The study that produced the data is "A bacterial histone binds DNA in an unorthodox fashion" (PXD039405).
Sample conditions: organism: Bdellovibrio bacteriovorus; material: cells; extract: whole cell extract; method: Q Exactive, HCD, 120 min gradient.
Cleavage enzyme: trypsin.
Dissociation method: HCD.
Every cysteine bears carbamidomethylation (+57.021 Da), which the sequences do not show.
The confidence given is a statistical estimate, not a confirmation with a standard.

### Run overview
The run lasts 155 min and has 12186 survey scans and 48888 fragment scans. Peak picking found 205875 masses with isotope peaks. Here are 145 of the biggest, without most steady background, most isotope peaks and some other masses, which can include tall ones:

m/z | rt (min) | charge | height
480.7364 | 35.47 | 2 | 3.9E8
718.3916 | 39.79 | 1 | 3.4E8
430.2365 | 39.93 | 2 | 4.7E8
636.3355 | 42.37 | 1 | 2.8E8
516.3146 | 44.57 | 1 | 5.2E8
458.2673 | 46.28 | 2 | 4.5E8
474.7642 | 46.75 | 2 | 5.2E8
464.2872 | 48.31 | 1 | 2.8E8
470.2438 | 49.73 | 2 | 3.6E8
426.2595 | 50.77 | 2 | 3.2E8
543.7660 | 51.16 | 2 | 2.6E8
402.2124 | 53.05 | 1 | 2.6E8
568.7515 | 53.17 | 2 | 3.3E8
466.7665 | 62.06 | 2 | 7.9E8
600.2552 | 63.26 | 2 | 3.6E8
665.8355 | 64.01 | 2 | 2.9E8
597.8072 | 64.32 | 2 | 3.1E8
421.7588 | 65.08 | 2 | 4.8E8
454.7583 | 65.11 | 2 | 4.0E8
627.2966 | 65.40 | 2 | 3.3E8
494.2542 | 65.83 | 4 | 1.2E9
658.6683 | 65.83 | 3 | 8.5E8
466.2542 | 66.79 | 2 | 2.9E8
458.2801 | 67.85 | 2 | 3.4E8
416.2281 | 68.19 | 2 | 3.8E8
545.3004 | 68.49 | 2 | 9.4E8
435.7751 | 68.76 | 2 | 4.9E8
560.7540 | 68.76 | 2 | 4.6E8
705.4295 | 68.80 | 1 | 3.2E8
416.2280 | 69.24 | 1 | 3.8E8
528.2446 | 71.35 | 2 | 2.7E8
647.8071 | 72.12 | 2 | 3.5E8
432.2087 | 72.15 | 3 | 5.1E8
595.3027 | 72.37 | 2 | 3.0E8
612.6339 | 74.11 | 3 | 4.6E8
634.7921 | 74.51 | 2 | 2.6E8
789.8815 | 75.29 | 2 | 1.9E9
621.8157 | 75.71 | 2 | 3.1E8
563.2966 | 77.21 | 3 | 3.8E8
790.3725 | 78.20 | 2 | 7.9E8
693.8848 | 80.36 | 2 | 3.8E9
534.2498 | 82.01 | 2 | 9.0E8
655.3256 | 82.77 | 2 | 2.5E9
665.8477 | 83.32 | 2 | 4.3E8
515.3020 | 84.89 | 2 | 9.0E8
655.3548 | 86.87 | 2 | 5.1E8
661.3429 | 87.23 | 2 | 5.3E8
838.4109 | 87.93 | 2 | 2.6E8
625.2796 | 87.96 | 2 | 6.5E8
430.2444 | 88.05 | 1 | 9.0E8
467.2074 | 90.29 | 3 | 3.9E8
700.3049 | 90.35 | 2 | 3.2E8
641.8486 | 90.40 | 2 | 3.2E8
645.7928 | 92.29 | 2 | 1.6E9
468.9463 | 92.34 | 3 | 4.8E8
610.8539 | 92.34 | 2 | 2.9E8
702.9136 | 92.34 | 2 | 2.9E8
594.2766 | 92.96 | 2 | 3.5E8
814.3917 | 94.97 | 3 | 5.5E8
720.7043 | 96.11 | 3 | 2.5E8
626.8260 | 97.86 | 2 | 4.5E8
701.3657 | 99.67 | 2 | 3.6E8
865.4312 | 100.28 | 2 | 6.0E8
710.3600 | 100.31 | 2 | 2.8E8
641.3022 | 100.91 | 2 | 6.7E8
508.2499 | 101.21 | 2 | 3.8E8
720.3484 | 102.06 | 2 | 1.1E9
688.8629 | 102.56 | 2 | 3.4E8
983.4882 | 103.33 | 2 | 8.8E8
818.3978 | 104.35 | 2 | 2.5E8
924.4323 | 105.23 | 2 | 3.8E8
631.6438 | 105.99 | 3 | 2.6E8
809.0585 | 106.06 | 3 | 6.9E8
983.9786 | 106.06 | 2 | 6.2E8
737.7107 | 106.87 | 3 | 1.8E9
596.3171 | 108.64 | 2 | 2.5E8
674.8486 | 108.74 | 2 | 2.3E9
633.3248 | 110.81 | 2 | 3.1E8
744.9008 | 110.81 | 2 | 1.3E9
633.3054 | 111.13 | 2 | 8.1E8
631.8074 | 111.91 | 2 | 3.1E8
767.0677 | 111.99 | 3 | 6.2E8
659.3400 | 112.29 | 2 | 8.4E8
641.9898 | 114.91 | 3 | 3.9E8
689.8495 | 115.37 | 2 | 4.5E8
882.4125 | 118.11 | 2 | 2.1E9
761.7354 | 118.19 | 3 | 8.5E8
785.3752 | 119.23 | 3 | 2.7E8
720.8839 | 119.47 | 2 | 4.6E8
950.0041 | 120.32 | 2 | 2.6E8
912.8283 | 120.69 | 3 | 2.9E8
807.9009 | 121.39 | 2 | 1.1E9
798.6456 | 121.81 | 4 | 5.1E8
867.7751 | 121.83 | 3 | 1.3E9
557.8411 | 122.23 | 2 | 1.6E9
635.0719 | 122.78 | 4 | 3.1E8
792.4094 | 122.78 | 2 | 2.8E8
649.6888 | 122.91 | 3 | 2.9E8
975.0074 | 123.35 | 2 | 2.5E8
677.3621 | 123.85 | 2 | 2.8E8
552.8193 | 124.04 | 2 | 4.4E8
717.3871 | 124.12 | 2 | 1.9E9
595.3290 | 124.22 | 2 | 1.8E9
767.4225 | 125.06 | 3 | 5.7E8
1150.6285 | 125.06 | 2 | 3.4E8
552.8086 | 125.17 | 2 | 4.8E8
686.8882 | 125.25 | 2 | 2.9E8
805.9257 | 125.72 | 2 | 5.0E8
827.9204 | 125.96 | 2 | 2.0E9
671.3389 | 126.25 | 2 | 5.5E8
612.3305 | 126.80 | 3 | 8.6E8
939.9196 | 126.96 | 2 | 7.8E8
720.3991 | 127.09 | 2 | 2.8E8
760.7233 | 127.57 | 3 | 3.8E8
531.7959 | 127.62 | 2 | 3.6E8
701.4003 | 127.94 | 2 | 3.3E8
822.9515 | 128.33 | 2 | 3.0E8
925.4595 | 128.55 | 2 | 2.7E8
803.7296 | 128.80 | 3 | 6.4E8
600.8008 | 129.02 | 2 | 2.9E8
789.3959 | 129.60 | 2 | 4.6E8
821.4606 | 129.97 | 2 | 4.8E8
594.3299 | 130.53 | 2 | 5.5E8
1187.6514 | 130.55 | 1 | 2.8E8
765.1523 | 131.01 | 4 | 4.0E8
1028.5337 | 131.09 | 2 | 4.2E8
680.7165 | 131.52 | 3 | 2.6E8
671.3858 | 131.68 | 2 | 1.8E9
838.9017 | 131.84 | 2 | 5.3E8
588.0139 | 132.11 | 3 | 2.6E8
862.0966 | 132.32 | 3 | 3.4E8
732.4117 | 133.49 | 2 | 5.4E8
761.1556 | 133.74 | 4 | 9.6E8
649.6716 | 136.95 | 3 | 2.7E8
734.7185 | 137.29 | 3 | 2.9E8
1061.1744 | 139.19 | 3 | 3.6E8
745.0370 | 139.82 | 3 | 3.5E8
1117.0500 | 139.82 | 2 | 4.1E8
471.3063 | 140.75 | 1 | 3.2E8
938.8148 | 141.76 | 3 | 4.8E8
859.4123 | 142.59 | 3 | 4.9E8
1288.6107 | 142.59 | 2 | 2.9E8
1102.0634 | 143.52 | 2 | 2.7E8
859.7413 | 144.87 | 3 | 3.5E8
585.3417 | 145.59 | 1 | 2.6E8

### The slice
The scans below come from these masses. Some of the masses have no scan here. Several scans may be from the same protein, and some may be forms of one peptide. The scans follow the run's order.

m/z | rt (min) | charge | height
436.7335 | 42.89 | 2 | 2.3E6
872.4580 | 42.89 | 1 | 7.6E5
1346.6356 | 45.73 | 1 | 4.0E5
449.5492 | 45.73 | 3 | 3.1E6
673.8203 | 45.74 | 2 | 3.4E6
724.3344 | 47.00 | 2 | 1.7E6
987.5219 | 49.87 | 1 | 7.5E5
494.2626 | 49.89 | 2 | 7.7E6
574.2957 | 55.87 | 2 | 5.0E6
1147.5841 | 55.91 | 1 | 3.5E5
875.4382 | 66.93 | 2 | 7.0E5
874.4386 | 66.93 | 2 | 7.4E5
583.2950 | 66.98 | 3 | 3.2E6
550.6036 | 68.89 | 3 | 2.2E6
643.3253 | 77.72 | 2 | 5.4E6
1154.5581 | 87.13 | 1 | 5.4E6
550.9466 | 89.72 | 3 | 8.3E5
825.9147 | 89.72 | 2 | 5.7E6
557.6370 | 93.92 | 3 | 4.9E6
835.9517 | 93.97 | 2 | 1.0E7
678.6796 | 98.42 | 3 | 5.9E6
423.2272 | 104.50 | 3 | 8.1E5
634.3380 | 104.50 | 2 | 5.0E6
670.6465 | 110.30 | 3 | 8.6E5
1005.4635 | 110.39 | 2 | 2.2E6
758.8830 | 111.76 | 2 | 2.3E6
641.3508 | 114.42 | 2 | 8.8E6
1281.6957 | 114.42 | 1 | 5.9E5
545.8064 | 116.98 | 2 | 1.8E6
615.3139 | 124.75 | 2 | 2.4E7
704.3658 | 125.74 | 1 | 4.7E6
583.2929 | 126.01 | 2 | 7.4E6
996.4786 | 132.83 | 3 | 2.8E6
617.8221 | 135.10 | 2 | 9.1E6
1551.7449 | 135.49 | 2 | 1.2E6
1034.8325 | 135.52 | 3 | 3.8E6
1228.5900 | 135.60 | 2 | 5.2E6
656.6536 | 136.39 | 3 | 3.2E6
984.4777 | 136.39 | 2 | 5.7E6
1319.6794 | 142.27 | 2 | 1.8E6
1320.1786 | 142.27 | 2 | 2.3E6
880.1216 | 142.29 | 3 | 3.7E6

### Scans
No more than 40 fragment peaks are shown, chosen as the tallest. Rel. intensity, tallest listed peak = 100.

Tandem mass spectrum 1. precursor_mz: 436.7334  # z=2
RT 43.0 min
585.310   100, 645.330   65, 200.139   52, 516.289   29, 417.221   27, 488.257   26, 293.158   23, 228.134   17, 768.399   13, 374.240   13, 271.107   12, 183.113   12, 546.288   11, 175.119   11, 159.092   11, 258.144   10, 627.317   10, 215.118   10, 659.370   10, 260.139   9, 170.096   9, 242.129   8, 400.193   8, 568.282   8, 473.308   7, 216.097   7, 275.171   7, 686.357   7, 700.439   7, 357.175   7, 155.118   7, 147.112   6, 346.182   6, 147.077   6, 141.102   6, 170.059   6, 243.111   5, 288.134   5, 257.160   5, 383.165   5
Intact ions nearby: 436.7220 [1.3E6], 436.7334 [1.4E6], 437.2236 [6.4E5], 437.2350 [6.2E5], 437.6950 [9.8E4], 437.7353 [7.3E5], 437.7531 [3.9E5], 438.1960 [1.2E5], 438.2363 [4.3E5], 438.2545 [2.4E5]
Ion assignments: y1 (175.119) | y3 (346.182) | y4 (417.221) | y5 (516.289) | y6 (645.330) | b2 (228.134) | b3 (357.175) | y4-NH3 (400.193) | y6-H2O (627.317) | a2 (200.139)
Best hit: NIEVAGNR, 99%

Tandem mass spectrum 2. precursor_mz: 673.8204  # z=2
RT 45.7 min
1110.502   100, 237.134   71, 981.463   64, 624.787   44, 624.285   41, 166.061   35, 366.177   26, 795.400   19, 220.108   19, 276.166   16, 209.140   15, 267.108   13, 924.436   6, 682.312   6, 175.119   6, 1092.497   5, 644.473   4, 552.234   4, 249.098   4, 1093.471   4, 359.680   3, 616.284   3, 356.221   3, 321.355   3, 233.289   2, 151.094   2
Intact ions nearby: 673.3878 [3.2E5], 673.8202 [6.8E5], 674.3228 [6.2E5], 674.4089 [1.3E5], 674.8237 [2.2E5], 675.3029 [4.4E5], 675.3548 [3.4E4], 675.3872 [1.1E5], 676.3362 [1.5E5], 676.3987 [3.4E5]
Ion assignments: y1 (175.119) | y2 (276.166) | y5 (682.312) | y6 (795.400) | y7 (924.436) | y8 (981.463) | y9 (1110.502) | y10++ (624.285) | b2 (237.134) | b3 (366.177) | b5 (552.234) | y9-H2O (1092.497) | y9-NH3 (1093.471) | a2 (209.140) | HE-H2O internal (249.098) | HE internal (267.108) | y10++ isotope (624.787)
Best hit: VHEGELYNETR, 99%

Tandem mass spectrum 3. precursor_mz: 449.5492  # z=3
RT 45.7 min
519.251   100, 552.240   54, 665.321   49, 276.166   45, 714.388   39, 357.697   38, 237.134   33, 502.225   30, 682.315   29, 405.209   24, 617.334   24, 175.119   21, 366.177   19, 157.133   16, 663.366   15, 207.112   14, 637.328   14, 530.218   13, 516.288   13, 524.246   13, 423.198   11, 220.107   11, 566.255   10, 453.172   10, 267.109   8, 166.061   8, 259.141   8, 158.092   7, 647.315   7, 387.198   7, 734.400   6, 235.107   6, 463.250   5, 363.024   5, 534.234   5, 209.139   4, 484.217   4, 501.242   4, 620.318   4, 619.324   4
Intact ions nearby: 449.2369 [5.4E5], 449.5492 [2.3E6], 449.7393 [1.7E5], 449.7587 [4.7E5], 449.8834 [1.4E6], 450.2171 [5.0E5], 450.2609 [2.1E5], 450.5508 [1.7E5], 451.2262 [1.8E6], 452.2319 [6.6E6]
The same neutral mass as scan 2, in a different charge state and at about the same time. The peaks in common include that scan's b2, b3, b5, y1, y2 and y5.
Ion assignments: y1 (175.119) | y2 (276.166) | y3 (405.209) | y4 (519.251) | y5 (682.315) | b2 (237.134) | b3 (366.177) | b4 (423.198) | b5 (552.240) | b6 (665.321) | y1-NH3 (158.092) | y2-NH3 (259.141) | y3-H2O (387.198) | y4-H2O (501.242) | y4-NH3 (502.225) | b5-H2O (534.234) | b6-H2O (647.315) | a2 (209.139) | a5 (524.246) | a6 (637.328) | HE internal (267.109) | HEGE internal (453.172)
Best hit: VHEGELYNETR, 99%

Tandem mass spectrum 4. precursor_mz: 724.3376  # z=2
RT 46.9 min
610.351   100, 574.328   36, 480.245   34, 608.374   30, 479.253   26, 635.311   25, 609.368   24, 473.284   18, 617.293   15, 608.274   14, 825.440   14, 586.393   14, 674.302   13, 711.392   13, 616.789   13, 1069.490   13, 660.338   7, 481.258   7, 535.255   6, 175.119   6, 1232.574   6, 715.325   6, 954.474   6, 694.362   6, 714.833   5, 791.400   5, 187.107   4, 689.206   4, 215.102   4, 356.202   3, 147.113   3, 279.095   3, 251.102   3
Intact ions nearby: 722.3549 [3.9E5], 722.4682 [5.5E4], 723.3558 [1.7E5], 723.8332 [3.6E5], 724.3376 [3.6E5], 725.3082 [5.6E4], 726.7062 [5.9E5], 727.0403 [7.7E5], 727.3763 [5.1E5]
Ion assignments: y1 (175.119) | y5 (473.284) | y6 (574.328) | y7 (711.392) | y7++ (356.202) | y8 (825.440) | y9 (954.474) | y10 (1069.490) | y10++ (535.255) | y11 (1232.574) | y11++ (616.789) | y12++ (674.302) | b2 (215.102) | y7-NH3 (694.362) | y11-NH3++ (608.274) | a2 (187.107) | parent-H2O++ (714.833) | parent-NH3++ (715.325) | y11++ isotope (617.293)
Best hit: VDYDENHTGGAIR as its M+1 isotope, 99%

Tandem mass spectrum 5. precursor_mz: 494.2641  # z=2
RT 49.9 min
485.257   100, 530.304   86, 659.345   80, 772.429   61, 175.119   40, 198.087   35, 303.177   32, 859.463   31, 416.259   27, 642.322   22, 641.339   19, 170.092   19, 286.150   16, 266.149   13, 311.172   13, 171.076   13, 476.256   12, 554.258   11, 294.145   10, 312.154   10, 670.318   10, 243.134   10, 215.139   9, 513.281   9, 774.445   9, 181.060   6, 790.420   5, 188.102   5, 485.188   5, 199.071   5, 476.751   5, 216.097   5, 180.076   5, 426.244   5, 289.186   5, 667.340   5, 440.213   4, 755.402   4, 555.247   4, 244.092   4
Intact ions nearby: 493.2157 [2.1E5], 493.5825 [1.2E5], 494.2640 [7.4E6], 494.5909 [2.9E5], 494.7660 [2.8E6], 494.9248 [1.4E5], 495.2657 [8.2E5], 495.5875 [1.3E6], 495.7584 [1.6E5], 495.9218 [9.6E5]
Ion assignments: y1 (175.119) | y2 (303.177) | y3 (416.259) | y4 (530.304) | y5 (659.345) | y6 (772.429) | y7 (859.463) | b2 (216.097) | y2-NH3 (286.150) | y4-NH3 (513.281) | y5-H2O (641.339) | y5-NH3 (642.322) | y6-NH3 (755.402) | b2-H2O (198.087) | b2-NH3 (199.071) | b3-H2O (311.172) | b3-NH3 (312.154) | b4-H2O (440.213) | b5-H2O (554.258) | b6-H2O (667.340) | a2 (188.102) | parent-H2O++ (485.257) | LE-CO internal (215.139) | LE internal (243.134) | EN internal (244.092)
Best hit: QSLENIQR, 99%

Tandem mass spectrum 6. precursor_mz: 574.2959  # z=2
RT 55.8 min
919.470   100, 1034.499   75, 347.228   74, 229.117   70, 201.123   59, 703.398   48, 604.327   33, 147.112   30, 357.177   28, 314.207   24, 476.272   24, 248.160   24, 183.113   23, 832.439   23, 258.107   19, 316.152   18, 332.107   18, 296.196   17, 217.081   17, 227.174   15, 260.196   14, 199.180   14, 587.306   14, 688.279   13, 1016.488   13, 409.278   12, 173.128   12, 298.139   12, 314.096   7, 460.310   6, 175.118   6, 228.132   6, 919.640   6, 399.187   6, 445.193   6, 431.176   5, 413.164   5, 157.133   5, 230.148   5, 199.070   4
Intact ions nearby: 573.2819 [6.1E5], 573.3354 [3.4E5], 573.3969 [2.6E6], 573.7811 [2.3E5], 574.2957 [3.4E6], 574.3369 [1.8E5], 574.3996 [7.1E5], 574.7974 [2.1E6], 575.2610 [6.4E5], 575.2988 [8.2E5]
Ion assignments: y1 (147.112) | y2 (248.160) | y3 (347.228) | y4 (476.272) | y5 (604.327) | y6 (703.398) | y7 (832.439) | y8 (919.470) | y9 (1034.499) | b2 (229.117) | b3 (316.152) | b4 (445.193) | y2-H2O (230.148) | y5-NH3 (587.306) | y9-H2O (1016.488) | b3-H2O (298.139) | a2 (201.123) | SE-H2O internal (199.070) | SE internal (217.081) | VQ internal (228.132) | QE internal (258.107) | DSE-H2O internal (314.096) | DSE internal (332.107) | EVQ internal (357.177) | DSEV internal (431.176)
Best hit: IDSEVQEVTK, 99%

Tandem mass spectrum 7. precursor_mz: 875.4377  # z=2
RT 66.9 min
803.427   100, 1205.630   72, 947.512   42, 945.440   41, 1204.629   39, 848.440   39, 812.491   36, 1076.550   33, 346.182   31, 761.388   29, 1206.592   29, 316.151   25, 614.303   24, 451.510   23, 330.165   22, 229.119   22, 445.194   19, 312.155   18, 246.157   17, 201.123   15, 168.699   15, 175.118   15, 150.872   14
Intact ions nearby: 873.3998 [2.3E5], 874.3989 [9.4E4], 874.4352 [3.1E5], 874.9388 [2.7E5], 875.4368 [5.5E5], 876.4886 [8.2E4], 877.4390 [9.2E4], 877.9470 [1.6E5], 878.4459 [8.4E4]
Ion assignments: y1 (175.118) | y7 (848.440) | y8 (947.512) | y9 (1076.550) | y10 (1204.629) | b2 (229.119) | b3 (316.151) | b4 (445.194) | a2 (201.123) | EVT-H2O internal (312.155) | EVT internal (330.165) | y10 isotope (1205.630)
Best hit: IDSEVQEVTKDETVR as its M+2 isotope, 90%

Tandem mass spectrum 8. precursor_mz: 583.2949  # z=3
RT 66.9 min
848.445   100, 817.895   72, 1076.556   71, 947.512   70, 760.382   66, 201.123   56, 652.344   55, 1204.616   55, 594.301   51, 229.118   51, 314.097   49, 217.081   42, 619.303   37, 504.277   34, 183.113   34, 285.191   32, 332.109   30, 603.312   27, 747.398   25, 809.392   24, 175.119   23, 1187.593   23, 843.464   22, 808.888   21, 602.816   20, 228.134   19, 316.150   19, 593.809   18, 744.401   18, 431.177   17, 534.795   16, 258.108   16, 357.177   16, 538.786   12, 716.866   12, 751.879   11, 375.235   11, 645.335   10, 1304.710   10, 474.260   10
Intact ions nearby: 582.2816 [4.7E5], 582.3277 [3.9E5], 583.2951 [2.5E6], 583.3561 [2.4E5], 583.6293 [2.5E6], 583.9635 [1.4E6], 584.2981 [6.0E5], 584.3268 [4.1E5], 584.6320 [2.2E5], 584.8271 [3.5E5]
Compared with scan 6, this peptide measures about 600.29 Da heavier. The peaks in common include that scan's b2 and b3. Shifted by that mass: that scan's y1 to 747.398 (y6 here), y2 to 848.445 (y7 here), y3 to 947.512 (y8 here), y4 to 1076.556 (y9 here), y5 to 1204.616 (y10 here).
Ion assignments: y1 (175.119) | y3 (375.235) | y4 (504.277) | y5 (619.303) | y6 (747.398) | y7 (848.445) | y8 (947.512) | y8++ (474.260) | y9 (1076.556) | y9++ (538.786) | y10 (1204.616) | y10++ (602.816) | y11++ (652.344) | y12++ (716.866) | y13++ (760.382) | y14++ (817.895) | b2 (229.118) | b3 (316.150) | y10-NH3 (1187.593) | y10-H2O++ (593.809) | y10-NH3++ (594.301) | y14-H2O++ (808.888) | a2 (201.123) | SE internal (217.081) | VQ internal (228.134) | QE internal (258.108) | DSE-H2O internal (314.097) | DSE internal (332.109) | EVQ internal (357.177) | DSEV internal (431.177) | y10++ isotope (603.312) | y14-H2O++ isotope (809.392)
Best hit: IDSEVQEVTKDETVR, 99%

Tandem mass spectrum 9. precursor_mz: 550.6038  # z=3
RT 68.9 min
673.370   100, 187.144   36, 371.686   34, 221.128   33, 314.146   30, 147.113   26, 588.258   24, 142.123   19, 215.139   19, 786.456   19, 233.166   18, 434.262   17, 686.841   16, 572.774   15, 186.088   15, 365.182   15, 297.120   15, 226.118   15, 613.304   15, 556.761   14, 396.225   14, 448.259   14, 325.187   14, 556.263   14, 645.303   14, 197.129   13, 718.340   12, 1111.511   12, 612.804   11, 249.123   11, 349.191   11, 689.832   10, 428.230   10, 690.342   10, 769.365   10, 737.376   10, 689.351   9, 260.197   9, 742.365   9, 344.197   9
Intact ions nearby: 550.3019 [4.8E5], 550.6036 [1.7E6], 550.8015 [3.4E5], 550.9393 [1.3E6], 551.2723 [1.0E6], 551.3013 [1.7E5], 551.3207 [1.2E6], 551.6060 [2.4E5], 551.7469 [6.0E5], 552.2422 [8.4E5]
Ion assignments: y1 (147.113) | y2 (260.197) | y4 (434.262) | y11++ (588.258) | y13++ (718.340) | b2 (215.139) | y7-CH4SO (689.351) | y11-CH4SO (1111.511) | y11-CH4SO++ (556.263) | b2-H2O (197.129) | b3-H2O (344.197) | a2 (187.144) | y11-CH4SO++ isotope (556.761)
Best hit: ITFLGNNHM(ox)GDSSLK, 90%

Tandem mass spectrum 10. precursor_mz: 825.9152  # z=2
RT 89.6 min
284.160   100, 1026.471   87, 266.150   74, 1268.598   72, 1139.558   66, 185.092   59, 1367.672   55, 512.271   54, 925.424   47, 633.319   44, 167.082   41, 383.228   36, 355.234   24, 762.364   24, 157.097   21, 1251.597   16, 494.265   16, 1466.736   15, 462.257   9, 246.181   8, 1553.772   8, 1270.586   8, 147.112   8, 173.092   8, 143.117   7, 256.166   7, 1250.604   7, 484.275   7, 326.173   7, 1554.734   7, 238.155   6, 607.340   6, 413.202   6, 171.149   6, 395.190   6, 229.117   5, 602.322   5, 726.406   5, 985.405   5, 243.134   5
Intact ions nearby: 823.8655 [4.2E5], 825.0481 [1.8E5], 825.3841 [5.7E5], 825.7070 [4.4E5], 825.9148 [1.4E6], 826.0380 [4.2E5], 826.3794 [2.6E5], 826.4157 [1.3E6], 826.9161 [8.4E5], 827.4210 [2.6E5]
Ion assignments: y1 (147.112) | y2 (246.181) | y4 (462.257) | y6 (633.319) | y7 (762.364) | y8 (925.424) | y9 (1026.471) | y10 (1139.558) | y11 (1268.598) | y12 (1367.672) | y13 (1466.736) | y14 (1553.772) | b2 (185.092) | b3 (284.160) | b4 (383.228) | b5 (512.271) | b7 (726.406) | b2-H2O (167.082) | b3-H2O (266.150) | b5-H2O (494.265) | b6-H2O (607.340) | a2 (157.097) | a3 (256.166) | a4 (355.234) | a5 (484.275) | VE internal (229.117) | EI internal (243.134)
Best hit: PSVVEITYEGNSEVK, 99%

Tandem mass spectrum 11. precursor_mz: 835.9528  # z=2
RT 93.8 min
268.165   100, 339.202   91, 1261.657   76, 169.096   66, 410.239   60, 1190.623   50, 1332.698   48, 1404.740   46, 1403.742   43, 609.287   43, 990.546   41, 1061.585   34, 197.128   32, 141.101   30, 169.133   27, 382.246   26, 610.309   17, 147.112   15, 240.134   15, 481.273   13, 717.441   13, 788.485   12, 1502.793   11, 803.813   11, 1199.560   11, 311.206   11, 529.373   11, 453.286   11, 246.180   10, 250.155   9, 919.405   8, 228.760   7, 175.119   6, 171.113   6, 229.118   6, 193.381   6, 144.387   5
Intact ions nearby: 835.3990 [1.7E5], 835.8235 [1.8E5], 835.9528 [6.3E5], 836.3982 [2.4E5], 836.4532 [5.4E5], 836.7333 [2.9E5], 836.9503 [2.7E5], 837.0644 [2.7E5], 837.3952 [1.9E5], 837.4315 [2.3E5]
Ion assignments: y1 (147.112) | y2 (246.180) | y5 (529.373) | y7 (717.441) | y8 (788.485) | y10 (990.546) | y11 (1061.585) | y12 (1190.623) | y13 (1261.657) | y14 (1332.698) | y15 (1403.742) | y16 (1502.793) | b2 (169.096) | b3 (268.165) | b4 (339.202) | b5 (410.239) | b6 (481.273) | b7 (610.309) | b14 (1199.560) | b3-H2O (250.155) | a2 (141.101) | a4 (311.206) | a5 (382.246) | PV-CO internal (169.133) | VA internal (171.113) | PV internal (197.128) | y15 isotope (1404.740)
Best hit: APVAAAEASDATSGLIVK, 99%

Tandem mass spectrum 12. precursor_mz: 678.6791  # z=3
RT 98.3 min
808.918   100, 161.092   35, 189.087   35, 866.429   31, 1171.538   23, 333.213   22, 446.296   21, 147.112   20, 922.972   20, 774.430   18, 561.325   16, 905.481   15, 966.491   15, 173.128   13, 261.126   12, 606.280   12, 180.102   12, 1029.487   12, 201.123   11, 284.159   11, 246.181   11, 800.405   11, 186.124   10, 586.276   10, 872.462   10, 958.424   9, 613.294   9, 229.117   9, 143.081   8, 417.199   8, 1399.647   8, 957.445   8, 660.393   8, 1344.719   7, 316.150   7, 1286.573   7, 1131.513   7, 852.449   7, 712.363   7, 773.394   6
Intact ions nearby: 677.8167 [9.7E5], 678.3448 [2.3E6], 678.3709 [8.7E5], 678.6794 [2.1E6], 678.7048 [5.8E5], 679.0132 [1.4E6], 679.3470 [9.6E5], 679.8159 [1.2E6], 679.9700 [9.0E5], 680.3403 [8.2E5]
Ion assignments: y1 (147.112) | y2 (246.181) | y3 (333.213) | y4 (446.296) | y5 (561.325) | y6 (660.393) | y7 (774.430) | y8 (905.481) | y14++ (808.918) | y15++ (866.429) | y16++ (922.972) | y17++ (966.491) | b2 (189.087) | b4 (417.199) | b9 (1029.487) | y14-NH3++ (800.405) | b3-H2O (284.159) | a2 (161.092) | SI-CO internal (173.128) | SI internal (201.123) | ID internal (229.117) | SID internal (316.150) | PERTE internal (613.294) | PERTEV internal (712.363)
Best hit: TSIDPERTEVMNVDISVK as its M+1 isotope, 99%

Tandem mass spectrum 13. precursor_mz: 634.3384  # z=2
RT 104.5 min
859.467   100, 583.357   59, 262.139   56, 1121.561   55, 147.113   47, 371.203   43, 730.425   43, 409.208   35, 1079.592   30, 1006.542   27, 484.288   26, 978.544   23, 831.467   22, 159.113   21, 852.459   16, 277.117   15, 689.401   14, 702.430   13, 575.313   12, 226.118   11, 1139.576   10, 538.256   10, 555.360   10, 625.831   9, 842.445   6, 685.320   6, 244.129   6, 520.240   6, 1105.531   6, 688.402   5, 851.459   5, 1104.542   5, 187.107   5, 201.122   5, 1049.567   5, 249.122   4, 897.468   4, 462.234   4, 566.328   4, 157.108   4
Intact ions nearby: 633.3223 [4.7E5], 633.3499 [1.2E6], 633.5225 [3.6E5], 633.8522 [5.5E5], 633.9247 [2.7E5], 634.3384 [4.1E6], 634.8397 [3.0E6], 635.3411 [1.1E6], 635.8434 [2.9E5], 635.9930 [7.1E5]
Ion assignments: y1 (147.113) | y2 (262.139) | y3 (409.208) | y4 (538.256) | y5 (685.320) | y7 (897.468) | b3 (371.203) | b4 (484.288) | b5 (583.357) | b6 (730.425) | b7 (859.467) | b8 (1006.542) | b9 (1121.561) | y2-H2O (244.129) | y4-H2O (520.240) | b5-NH3 (566.328) | b7-NH3 (842.445) | b9-NH3 (1104.542) | a5 (555.360) | a6 (702.430) | a7 (831.467) | a8 (978.544) | FE-CO internal (249.122) | FE internal (277.117)
Best hit: RVDLVFEFDK, 99%
Likely interfering peptide: SVGGLYIIGTER/2 at m/z 632.85, with b2 (187.107) | y4 (462.234) | y5 (575.313) | y6 (688.402) | y7 (851.459)

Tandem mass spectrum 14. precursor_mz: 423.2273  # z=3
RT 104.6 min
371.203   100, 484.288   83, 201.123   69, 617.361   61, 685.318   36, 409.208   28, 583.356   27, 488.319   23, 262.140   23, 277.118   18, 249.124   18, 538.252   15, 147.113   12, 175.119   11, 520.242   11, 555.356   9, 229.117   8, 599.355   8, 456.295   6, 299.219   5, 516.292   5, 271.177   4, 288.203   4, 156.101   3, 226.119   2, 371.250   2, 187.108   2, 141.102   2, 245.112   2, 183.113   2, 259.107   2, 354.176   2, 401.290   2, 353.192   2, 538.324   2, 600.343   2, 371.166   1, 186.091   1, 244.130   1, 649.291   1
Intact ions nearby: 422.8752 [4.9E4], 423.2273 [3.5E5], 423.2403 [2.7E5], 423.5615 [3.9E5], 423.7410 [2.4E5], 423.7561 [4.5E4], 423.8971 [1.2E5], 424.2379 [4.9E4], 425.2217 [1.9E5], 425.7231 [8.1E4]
Same neutral mass as scan 13, in a different charge state and at about the same time. Recurring here: scan 13's b3, b4, b5, y1, y2, y3, y4 and y5.
Ion assignments: y1 (147.113) | y2 (262.140) | y3 (409.208) | y4 (538.252) | y5 (685.318) | b3 (371.203) | b4 (484.288) | b5 (583.356) | y2-H2O (244.130) | y2-NH3 (245.112) | y4-H2O (520.242) | b3-H2O (353.192) | b3-NH3 (354.176) | a4 (456.295) | DL-CO internal (201.123) | DL internal (229.117) | FE-CO internal (249.124) | FE-H2O internal (259.107) | FE internal (277.118)
Best hit: RVDLVFEFDK, 99%

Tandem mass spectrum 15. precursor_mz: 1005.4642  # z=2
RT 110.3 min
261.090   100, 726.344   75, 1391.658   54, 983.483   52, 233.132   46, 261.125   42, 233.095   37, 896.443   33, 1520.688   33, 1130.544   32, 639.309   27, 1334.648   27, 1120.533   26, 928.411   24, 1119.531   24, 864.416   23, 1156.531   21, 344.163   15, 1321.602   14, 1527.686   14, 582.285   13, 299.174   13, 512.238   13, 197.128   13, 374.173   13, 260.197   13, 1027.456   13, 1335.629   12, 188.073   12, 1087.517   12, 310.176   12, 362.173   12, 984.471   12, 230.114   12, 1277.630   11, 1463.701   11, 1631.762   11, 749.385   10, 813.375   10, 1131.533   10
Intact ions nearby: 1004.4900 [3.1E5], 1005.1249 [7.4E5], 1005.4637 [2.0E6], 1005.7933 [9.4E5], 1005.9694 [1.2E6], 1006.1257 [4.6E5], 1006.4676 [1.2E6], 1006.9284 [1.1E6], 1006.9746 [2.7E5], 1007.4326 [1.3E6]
Ion assignments: y2 (310.176) | y5 (582.285) | y6 (639.309) | y7 (726.344) | y9 (896.443) | y10 (983.483) | y11 (1130.544) | y12 (1277.630) | y13 (1334.648) | y14 (1391.658) | y15 (1520.688) | b2 (261.125) | b3 (362.173) | b9 (1027.456) | y16-NH3 (1631.762) | b2-CH4SO (197.128) | b3-H2O (344.163) | a2 (233.132) | TQ internal (230.114)
Best hit: M(ox)LTQEGGFFSGISGSGQYK, 70%; else M(ox)LTQEGGFFSGLSGSGQYK, 25%

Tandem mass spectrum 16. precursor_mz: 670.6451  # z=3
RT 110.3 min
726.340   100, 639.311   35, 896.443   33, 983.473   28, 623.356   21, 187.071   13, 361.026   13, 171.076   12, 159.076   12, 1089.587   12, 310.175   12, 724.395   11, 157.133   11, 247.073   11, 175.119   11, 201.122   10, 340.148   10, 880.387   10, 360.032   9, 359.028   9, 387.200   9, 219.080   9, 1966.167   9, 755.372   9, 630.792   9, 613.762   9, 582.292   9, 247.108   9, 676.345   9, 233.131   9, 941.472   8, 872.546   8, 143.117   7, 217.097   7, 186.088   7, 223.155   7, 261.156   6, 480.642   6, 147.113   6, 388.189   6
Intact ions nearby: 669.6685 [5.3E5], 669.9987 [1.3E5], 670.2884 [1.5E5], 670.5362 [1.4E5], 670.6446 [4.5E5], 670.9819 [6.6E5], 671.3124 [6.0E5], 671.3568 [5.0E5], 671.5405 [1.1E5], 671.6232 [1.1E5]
Ion assignments: y1 (147.113) | y2 (310.175) | y5 (582.292) | y6 (639.311) | y7 (726.340) | y9 (896.443) | y10 (983.473) | b8 (880.387) | y12-NH3++ (630.792) | a2 (233.131) | EG-CO internal (159.076) | GQ internal (186.088) | EG internal (187.071) | IS internal (201.122)
Best hit: M(ox)LTQEGGFFSGISGSGQYK, 65%; else M(ox)LTQEGGFFSGLSGSGQYK, 25%

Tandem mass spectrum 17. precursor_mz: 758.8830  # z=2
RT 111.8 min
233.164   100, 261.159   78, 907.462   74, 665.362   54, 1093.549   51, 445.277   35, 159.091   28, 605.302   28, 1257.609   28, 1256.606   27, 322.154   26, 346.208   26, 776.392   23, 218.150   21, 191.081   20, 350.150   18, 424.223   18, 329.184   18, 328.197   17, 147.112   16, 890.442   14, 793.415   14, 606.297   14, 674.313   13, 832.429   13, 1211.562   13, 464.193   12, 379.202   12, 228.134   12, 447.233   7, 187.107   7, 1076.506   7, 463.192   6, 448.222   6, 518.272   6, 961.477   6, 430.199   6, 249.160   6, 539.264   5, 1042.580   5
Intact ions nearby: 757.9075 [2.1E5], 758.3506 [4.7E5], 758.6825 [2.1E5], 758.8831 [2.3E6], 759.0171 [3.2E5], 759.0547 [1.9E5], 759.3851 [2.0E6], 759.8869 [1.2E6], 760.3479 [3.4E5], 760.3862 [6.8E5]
Ion assignments: y1 (147.112) | y2 (218.150) | y3 (346.208) | y4 (445.277) | y6 (665.362) | y7 (793.415) | y8 (907.462) | y9 (1093.549) | y10 (1256.606) | b2 (261.159) | b3 (424.223) | y3-H2O (328.197) | y3-NH3 (329.184) | y7-NH3 (776.392) | y8-NH3 (890.442) | y9-NH3 (1076.506) | a2 (233.164) | VQ internal (228.134) | YW-CO internal (322.154) | YW internal (350.150) | QGYV internal (448.222) | NQGY internal (463.192) | YWN internal (464.193) | immonium W (159.091) | y10 isotope (1257.609)
Best hit: FLYWNQGYVQAK, 99%

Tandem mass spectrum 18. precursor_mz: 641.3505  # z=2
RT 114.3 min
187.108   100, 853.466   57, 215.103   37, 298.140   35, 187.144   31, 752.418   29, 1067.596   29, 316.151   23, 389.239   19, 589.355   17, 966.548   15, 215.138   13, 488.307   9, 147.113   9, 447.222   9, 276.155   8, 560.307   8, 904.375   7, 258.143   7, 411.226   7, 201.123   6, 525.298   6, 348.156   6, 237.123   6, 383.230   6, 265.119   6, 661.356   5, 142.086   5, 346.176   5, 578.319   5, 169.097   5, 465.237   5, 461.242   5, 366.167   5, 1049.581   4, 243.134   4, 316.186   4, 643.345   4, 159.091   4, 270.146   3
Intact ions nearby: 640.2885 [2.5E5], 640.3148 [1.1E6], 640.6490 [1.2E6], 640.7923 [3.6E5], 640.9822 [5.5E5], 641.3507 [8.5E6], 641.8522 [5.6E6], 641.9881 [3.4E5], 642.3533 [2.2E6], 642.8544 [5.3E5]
Ion assignments: y1 (147.113) | y2 (276.155) | y3 (389.239) | y4 (488.307) | y5 (589.355) | y6 (752.418) | y7 (853.466) | y8 (966.548) | y9 (1067.596) | b2 (215.103) | b3 (316.151) | y2-H2O (258.143) | y9-H2O (1049.581) | y9-H2O++ (525.298) | b3-H2O (298.140) | b4-H2O (411.226) | a2 (187.108) | TL-CO internal (187.144) | VT internal (201.123) | TL internal (215.138) | TY-CO internal (237.123) | LE internal (243.134) | TY internal (265.119) | TLT internal (316.186) | TYT-H2O internal (348.156) | TYT internal (366.167) | TYTV internal (465.237)
Best hit: DVTLTYTVLEK, 99%

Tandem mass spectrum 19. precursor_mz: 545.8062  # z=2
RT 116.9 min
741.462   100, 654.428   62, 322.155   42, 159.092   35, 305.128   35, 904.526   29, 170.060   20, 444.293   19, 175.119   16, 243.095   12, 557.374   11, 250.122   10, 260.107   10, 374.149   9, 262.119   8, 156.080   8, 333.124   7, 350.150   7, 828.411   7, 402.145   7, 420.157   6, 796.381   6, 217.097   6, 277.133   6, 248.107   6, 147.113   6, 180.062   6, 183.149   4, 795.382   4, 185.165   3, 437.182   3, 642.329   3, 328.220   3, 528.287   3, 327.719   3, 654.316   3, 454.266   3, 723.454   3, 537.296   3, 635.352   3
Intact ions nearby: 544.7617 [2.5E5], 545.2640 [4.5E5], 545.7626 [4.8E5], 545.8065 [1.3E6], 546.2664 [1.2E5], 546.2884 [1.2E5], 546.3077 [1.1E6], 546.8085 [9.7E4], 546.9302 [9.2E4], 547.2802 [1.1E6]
Ion assignments: y1 (175.119) | y4 (444.293) | y5 (557.374) | y6 (654.428) | y6++ (327.719) | y7 (741.462) | y8 (904.526) | b2 (350.150) | b3 (437.182) | y7-H2O (723.454) | a2 (322.155) | parent-NH3++ (537.296) | immonium W (159.092)
Best hit: WYSPIGVLR, 99%

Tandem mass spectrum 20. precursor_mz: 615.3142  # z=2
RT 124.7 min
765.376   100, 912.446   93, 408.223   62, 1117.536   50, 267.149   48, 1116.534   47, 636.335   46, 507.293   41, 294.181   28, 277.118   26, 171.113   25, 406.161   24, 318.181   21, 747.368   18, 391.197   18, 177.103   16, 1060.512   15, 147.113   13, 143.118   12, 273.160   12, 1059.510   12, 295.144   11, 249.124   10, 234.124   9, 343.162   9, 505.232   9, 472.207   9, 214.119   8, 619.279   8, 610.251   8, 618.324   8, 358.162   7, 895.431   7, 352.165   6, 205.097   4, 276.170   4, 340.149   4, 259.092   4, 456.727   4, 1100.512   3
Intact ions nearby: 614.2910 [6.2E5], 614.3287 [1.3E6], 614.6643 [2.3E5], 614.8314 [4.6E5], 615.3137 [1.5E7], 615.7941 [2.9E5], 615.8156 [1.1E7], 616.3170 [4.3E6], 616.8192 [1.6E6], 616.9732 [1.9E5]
Ion assignments: y1 (147.113) | y2 (294.181) | y3 (408.223) | y4 (507.293) | y5 (636.335) | y6 (765.376) | y7 (912.446) | y7++ (456.727) | y8 (1059.510) | y9 (1116.534) | b2 (171.113) | b3 (318.181) | y2-H2O (276.170) | y3-NH3 (391.197) | y5-H2O (618.324) | y6-H2O (747.368) | a2 (143.118) | GF-CO internal (177.103) | GF internal (205.097) | VN internal (214.119) | FE-CO internal (249.124) | EE internal (259.092) | FF-CO internal (267.149) | FE internal (277.118) | FF internal (295.144) | EEV-H2O internal (340.149) | EVN internal (343.162) | GFF internal (352.165) | EEV internal (358.162) | FEE internal (406.161) | EEVN internal (472.207) | FEEV internal (505.232) | y8 isotope (1060.512) | y9 isotope (1117.536)
Best hit: LGFFEEVNFK, 99%

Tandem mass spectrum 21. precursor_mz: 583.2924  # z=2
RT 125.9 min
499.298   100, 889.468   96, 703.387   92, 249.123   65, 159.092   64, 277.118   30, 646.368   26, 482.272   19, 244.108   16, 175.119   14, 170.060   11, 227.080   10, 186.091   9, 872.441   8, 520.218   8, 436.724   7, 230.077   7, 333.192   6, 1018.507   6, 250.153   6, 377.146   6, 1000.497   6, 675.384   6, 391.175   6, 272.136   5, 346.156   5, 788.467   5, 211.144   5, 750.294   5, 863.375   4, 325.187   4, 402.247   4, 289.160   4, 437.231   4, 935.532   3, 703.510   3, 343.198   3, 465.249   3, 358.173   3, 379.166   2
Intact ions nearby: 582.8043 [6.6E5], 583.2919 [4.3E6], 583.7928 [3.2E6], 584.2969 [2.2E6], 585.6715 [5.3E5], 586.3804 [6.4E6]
Ion assignments: y1 (175.119) | y2 (289.160) | y3 (402.247) | y4 (499.298) | y4++ (250.153) | y5 (646.368) | y6 (703.387) | y7 (889.468) | y8 (1018.507) | b2 (277.118) | b4 (520.218) | y2-NH3 (272.136) | y4-NH3 (482.272) | y7-NH3 (872.441) | y7-NH3++ (436.724) | y8-H2O (1000.497) | a2 (249.123) | PL internal (211.144) | WG internal (244.108) | PLN internal (325.187) | WGF internal (391.175) | immonium W (159.092)
Best hit: FEWGFPLNR, 99%

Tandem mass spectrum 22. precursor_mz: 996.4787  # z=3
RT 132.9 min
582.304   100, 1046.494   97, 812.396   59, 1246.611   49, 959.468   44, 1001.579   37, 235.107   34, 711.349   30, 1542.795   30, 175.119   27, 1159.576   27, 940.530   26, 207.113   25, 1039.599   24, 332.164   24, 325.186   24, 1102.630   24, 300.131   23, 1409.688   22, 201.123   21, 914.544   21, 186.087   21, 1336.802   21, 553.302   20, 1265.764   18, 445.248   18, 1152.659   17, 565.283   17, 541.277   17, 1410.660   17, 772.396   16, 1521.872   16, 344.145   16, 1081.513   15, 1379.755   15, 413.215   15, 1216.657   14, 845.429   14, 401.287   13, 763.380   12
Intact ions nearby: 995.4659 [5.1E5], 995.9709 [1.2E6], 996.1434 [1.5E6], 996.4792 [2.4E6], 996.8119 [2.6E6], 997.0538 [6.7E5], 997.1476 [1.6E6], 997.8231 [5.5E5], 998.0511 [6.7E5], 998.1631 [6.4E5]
Ion assignments: y1 (175.119) | y4 (582.304) | y5 (711.349) | y6 (812.396) | y7 (959.468) | y8 (1046.494) | y9 (1159.576) | y10 (1246.611) | y11 (1409.688) | b2 (186.087) | b3 (300.131) | b4 (413.215) | b6 (541.277) | y4-NH3 (565.283) | SL internal (201.123) | SF-CO internal (207.113) | SF internal (235.107)
Best hit: GQNLGASLNLSNTGSYYSLSFTEPYFR as its M+1 isotope, 90%

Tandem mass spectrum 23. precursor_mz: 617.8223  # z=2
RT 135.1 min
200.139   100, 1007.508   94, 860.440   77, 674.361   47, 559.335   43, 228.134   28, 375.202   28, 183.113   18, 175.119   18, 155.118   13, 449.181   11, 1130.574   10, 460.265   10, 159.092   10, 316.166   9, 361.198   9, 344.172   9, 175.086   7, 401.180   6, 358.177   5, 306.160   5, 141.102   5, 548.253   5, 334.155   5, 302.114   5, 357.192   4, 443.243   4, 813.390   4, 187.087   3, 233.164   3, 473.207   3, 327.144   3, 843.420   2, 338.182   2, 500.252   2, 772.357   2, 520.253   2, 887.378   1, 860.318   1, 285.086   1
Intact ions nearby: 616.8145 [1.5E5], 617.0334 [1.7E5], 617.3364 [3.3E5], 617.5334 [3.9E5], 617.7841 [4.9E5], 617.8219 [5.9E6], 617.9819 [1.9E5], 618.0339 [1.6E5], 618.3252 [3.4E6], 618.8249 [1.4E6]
Ion assignments: y1 (175.119) | y2 (361.198) | y3 (460.265) | y4 (559.335) | y5 (674.361) | y6 (860.440) | y7 (1007.508) | b2 (228.134) | b3 (375.202) | y2-NH3 (344.172) | y3-NH3 (443.243) | y6-NH3 (843.420) | b3-H2O (357.192) | b3-NH3 (358.177) | a2 (200.139) | WD internal (302.114) | FW-CO internal (306.160) | FW internal (334.155) | WDV internal (401.180) | FWD internal (449.181) | WDVV internal (500.252) | FWDV internal (548.253) | immonium W (159.092)
Best hit: NLFWDVVWR, 99%

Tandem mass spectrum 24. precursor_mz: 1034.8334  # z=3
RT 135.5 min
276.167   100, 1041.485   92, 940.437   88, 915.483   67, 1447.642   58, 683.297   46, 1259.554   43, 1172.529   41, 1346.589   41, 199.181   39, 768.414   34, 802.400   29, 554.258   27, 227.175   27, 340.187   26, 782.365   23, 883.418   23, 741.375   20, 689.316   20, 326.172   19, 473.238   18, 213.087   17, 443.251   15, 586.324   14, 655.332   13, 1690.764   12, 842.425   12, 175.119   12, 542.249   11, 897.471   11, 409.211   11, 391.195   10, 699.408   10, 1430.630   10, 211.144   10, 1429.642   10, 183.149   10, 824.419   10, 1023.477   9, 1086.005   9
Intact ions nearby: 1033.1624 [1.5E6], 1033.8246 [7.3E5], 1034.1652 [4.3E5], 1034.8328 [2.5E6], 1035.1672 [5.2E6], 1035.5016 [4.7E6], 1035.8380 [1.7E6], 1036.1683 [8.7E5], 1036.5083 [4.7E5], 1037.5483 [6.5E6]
Ion assignments: y1 (175.119) | y2 (276.167) | y3 (391.195) | y4 (554.258) | y5 (683.297) | y6 (782.365) | y7 (883.418) | y8 (940.437) | y9 (1041.485) | y10 (1172.529) | y11 (1259.554) | y12 (1346.589) | y13 (1447.642) | y16 (1690.764) | b2 (227.175) | b4 (443.251) | b6 (655.332) | b7 (768.414) | b8 (915.483) | y9-H2O (1023.477) | y13-H2O (1429.642) | y21-NH3++ (1086.005) | b8-H2O (897.471) | a2 (199.181) | PL-CO internal (183.149) | PL internal (211.144) | DP internal (213.087) | PDL internal (326.172) | PLE internal (340.187) | PDLF internal (473.238)
Best hit: LITDPDLFPLESASGVTSSMTGTVEYDTR, 99%

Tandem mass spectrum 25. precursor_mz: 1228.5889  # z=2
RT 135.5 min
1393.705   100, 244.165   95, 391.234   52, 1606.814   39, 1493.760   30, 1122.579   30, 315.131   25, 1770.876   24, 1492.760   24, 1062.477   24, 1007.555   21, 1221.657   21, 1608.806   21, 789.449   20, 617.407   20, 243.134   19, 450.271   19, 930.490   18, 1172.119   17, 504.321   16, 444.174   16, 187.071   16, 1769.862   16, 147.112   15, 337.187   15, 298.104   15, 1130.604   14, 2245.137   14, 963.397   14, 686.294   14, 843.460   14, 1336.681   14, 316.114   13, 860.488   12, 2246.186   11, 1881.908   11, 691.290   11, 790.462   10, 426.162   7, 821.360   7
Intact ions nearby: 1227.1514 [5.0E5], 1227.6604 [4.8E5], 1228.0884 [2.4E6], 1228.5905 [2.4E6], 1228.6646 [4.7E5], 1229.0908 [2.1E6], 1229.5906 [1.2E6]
Ion assignments: y1 (147.112) | y2 (244.165) | y3 (391.234) | y4 (504.321) | y5 (617.407) | y7 (789.449) | y8 (860.488) | y9 (1007.555) | y10 (1122.579) | y11 (1221.657) | y12 (1336.681) | y13 (1393.705) | y14 (1492.760) | y15 (1606.814) | y16 (1769.862) | b2 (243.134) | b6 (686.294) | b8 (963.397) | b9 (1062.477) | y8-NH3 (843.460) | EG internal (187.071) | EEG-H2O internal (298.104) | GEQ internal (315.131) | EEG internal (316.114) | EGEQ internal (444.174) | y14 isotope (1493.760) | y16 isotope (1770.876)
Best hit: IEEGEQYNVGDVDFAGDLLFPK as its M+1 isotope, 99%

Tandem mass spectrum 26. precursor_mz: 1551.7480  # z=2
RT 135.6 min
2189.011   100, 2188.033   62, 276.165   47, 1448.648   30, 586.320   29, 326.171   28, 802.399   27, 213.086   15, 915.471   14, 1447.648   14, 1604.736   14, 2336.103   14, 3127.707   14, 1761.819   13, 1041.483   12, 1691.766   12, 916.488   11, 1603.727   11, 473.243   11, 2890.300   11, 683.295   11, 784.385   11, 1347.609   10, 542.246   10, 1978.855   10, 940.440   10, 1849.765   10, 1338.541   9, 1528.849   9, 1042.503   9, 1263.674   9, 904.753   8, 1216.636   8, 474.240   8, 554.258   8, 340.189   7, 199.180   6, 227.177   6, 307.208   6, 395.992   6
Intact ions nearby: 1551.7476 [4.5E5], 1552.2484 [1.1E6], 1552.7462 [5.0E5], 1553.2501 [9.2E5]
The same neutral mass as scan 24, at another charge and at about the same time. Shared peaks include that scan's b2, b8, y2, y4, y5, y8, y9 and y13.
Ion assignments: y2 (276.165) | y4 (554.258) | y5 (683.295) | y8 (940.440) | y9 (1041.483) | y13 (1447.648) | y15 (1603.727) | y17 (1761.819) | y21 (2188.033) | b2 (227.177) | b8 (915.471) | a2 (199.180) | PDL internal (326.171) | PLE internal (340.189) | PDLF internal (473.243) | y15 isotope (1604.736)
Best hit: LITDPDLFPLESASGVTSSMTGTVEYDTR, 70%; else LITDPDFLPLESASGVTSSMTGTVEYDTR, 15%

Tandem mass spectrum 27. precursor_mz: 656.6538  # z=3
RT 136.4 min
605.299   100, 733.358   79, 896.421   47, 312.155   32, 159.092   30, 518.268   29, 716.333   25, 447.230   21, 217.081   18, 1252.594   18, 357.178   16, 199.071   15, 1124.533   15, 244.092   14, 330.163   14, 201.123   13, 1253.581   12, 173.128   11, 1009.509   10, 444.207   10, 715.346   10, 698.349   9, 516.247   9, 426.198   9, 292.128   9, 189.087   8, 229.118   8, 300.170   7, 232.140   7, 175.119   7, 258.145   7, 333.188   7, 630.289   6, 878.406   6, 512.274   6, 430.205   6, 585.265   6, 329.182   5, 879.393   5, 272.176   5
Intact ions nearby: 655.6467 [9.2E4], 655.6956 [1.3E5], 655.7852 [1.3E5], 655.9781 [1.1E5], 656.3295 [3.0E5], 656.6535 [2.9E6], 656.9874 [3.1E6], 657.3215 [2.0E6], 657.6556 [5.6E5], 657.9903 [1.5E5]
Ion assignments: y1 (175.119) | y2 (232.140) | y3 (333.188) | y4 (447.230) | y5 (518.268) | y6 (605.299) | y7 (733.358) | y8 (896.421) | y9 (1009.509) | y10 (1124.533) | y12 (1252.594) | b2 (217.081) | b3 (330.163) | b4 (516.247) | y4-NH3 (430.205) | y7-H2O (715.346) | y7-NH3 (716.333) | y8-H2O (878.406) | y8-NH3 (879.393) | b2-H2O (199.071) | b3-H2O (312.155) | b5-H2O (585.265) | b6-H2O (698.349) | a2 (189.087) | SL-CO internal (173.128) | SL internal (201.123) | DL internal (229.118) | GAD internal (244.092) | SLG internal (258.145) | LW-CO internal (272.176) | YQ internal (292.128) | LW internal (300.170) | SLGA internal (329.182) | LGAD internal (357.178) | immonium W (159.092)
Best hit: DTLWSLGADLYQSANTGR, 99%

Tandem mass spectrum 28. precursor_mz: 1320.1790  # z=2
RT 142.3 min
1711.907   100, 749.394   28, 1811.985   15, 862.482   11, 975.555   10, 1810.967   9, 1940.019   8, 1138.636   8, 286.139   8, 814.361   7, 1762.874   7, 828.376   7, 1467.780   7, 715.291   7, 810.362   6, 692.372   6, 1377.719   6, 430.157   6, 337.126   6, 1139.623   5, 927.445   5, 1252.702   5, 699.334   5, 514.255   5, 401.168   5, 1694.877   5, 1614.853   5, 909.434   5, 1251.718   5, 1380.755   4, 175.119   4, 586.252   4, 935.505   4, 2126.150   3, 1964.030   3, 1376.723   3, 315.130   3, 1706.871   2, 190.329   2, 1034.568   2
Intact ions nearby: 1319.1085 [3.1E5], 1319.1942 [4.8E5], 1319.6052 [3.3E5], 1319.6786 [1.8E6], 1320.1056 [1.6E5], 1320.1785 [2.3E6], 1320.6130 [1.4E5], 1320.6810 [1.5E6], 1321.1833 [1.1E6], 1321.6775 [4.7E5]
Ion assignments: y1 (175.119) | y6 (692.372) | y7 (749.394) | y8 (862.482) | y9 (975.555) | y10 (1138.636) | y11 (1251.718) | y12 (1380.755) | y13 (1467.780) | y14 (1614.853) | y15 (1711.907) | y16 (1810.967) | y17 (1940.019) | b3 (286.139) | b5 (514.255) | b7 (699.334) | b8 (828.376) | b9 (927.445) | y15-NH3 (1694.877) | b8-H2O (810.362) | b9-H2O (909.434) | GQE internal (315.130) | DGLD internal (401.168) | DGQE internal (430.157) | y16 isotope (1811.985)
Best hit: IDGLDGQEVPFSELYLLGGPYSLR as its M+1 isotope, 99%

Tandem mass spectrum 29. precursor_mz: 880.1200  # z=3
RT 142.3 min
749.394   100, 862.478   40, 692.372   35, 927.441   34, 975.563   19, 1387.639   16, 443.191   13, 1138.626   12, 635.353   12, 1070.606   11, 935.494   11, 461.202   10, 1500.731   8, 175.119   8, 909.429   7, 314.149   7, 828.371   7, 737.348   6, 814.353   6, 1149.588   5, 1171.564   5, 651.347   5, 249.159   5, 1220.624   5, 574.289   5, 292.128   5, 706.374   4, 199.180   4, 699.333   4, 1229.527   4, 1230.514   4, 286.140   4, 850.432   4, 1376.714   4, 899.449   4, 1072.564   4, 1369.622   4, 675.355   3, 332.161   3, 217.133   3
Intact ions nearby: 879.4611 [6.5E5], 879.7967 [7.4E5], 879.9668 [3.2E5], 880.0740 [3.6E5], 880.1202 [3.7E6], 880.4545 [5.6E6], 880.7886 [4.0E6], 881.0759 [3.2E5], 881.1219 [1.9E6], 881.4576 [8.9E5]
Ion assignments: y1 (175.119) | y5 (635.353) | y6 (692.372) | y7 (749.394) | y8 (862.478) | y9 (975.563) | y10 (1138.626) | b3 (286.140) | b7 (699.333) | b8 (828.371) | b9 (927.441) | b11 (1171.564) | b13 (1387.639) | b14 (1500.731) | b9-H2O (909.429) | b13-H2O (1369.622) | a9 (899.449) | PFS-H2O internal (314.149) | PFS internal (332.161) | PFSE internal (461.202) | PFSEL internal (574.289) | PFSELY internal (737.348)
Best hit: IDGLDGQEVPFSELYLLGGPYSLR, 99%

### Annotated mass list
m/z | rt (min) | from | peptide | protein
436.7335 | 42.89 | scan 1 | NIEVAGNR | Outer membrane protein assembly factor BamA (Q6MMX9)
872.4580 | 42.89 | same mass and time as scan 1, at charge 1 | NIEVAGNR | Outer membrane protein assembly factor BamA (Q6MMX9)
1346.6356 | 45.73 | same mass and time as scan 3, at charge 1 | VHEGELYNETR | Outer membrane protein assembly factor BamA (Q6MMX9)
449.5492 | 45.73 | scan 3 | VHEGELYNETR | Outer membrane protein assembly factor BamA (Q6MMX9)
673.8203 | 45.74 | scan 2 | VHEGELYNETR | Outer membrane protein assembly factor BamA (Q6MMX9)
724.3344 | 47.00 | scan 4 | VDYDENHTGGAIR as its M+1 isotope | Outer membrane protein assembly factor BamA (Q6MMX9)
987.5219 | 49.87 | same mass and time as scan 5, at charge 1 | QSLENIQR | Outer membrane protein assembly factor BamA (Q6MMX9)
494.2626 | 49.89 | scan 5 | QSLENIQR | Outer membrane protein assembly factor BamA (Q6MMX9)
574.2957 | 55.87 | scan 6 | IDSEVQEVTK | Outer membrane protein assembly factor BamA (Q6MMX9)
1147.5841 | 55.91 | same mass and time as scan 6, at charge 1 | IDSEVQEVTK | Outer membrane protein assembly factor BamA (Q6MMX9)
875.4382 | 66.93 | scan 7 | IDSEVQEVTKDETVR as its M+2 isotope | Outer membrane protein assembly factor BamA (Q6MMX9)
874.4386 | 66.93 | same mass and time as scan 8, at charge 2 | IDSEVQEVTKDETVR | Outer membrane protein assembly factor BamA (Q6MMX9)
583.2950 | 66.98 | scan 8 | IDSEVQEVTKDETVR | Outer membrane protein assembly factor BamA (Q6MMX9)
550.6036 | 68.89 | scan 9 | ITFLGNNHM(ox)GDSSLK | Outer membrane protein assembly factor BamA (Q6MMX9)
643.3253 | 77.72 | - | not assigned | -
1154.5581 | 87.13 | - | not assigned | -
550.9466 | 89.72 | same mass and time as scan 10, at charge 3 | PSVVEITYEGNSEVK | Outer membrane protein assembly factor BamA (Q6MMX9)
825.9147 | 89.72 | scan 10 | PSVVEITYEGNSEVK | Outer membrane protein assembly factor BamA (Q6MMX9)
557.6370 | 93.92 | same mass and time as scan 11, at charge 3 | APVAAAEASDATSGLIVK | Outer membrane protein assembly factor BamA (Q6MMX9)
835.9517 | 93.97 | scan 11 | APVAAAEASDATSGLIVK | Outer membrane protein assembly factor BamA (Q6MMX9)
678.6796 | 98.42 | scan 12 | TSIDPERTEVMNVDISVK as its M+1 isotope | Outer membrane protein assembly factor BamA (Q6MMX9)
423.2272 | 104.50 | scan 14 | RVDLVFEFDK | Outer membrane protein assembly factor BamA (Q6MMX9)
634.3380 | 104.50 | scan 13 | RVDLVFEFDK | Outer membrane protein assembly factor BamA (Q6MMX9)
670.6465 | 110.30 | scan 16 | M(ox)LTQEGGFFSGISGSGQYK (I or L uncertain) | Outer membrane protein assembly factor BamA (Q6MMX9)
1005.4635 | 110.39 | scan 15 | M(ox)LTQEGGFFSGISGSGQYK (I or L uncertain) | Outer membrane protein assembly factor BamA (Q6MMX9)
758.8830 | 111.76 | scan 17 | FLYWNQGYVQAK | Outer membrane protein assembly factor BamA (Q6MMX9)
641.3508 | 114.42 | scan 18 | DVTLTYTVLEK | Outer membrane protein assembly factor BamA (Q6MMX9)
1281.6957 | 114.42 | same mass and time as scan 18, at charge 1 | DVTLTYTVLEK | Outer membrane protein assembly factor BamA (Q6MMX9)
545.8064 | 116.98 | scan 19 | WYSPIGVLR | Outer membrane protein assembly factor BamA (Q6MMX9)
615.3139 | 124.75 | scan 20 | LGFFEEVNFK | Outer membrane protein assembly factor BamA (Q6MMX9)
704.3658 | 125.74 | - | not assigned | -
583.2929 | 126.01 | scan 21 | FEWGFPLNR | Outer membrane protein assembly factor BamA (Q6MMX9)
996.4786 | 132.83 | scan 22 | GQNLGASLNLSNTGSYYSLSFTEPYFR as its M+1 isotope | Outer membrane protein assembly factor BamA (Q6MMX9)
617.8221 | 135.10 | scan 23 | NLFWDVVWR | Outer membrane protein assembly factor BamA (Q6MMX9)
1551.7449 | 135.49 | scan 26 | LITDPDLFPLESASGVTSSMTGTVEYDTR (uncertain) | Outer membrane protein assembly factor BamA (Q6MMX9), if the peptide is right
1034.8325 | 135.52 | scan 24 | LITDPDLFPLESASGVTSSMTGTVEYDTR | Outer membrane protein assembly factor BamA (Q6MMX9)
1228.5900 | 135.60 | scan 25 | IEEGEQYNVGDVDFAGDLLFPK as its M+1 isotope | Outer membrane protein assembly factor BamA (Q6MMX9)
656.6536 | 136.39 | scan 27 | DTLWSLGADLYQSANTGR | Outer membrane protein assembly factor BamA (Q6MMX9)
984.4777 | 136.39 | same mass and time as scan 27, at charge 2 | DTLWSLGADLYQSANTGR | Outer membrane protein assembly factor BamA (Q6MMX9)
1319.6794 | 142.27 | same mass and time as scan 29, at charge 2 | IDGLDGQEVPFSELYLLGGPYSLR | Outer membrane protein assembly factor BamA (Q6MMX9)
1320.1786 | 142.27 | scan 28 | IDGLDGQEVPFSELYLLGGPYSLR as its M+1 isotope | Outer membrane protein assembly factor BamA (Q6MMX9)
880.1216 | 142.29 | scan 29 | IDGLDGQEVPFSELYLLGGPYSLR | Outer membrane protein assembly factor BamA (Q6MMX9)

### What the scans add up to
- Scans 1, 2, 3, 4, 5, 6, 7, 8, 9, 10, 11, 12, 13, 14, 15, 16, 17, 18, 19, 20, 21, 22, 23, 24, 25, 27, 28 and 29: 23 peptides of Outer membrane protein assembly factor BamA (Bd1493, Q6MMX9). These scans cover residues 34-59, 109-134, 176-190, 206-220, 223-241, 254-265, 286-307, 360-369, 397-407, 410-445, 479-536, 568-596, 635-643, 651-674 and 764-781 of its 799 residues. Scan 26 may belong here too.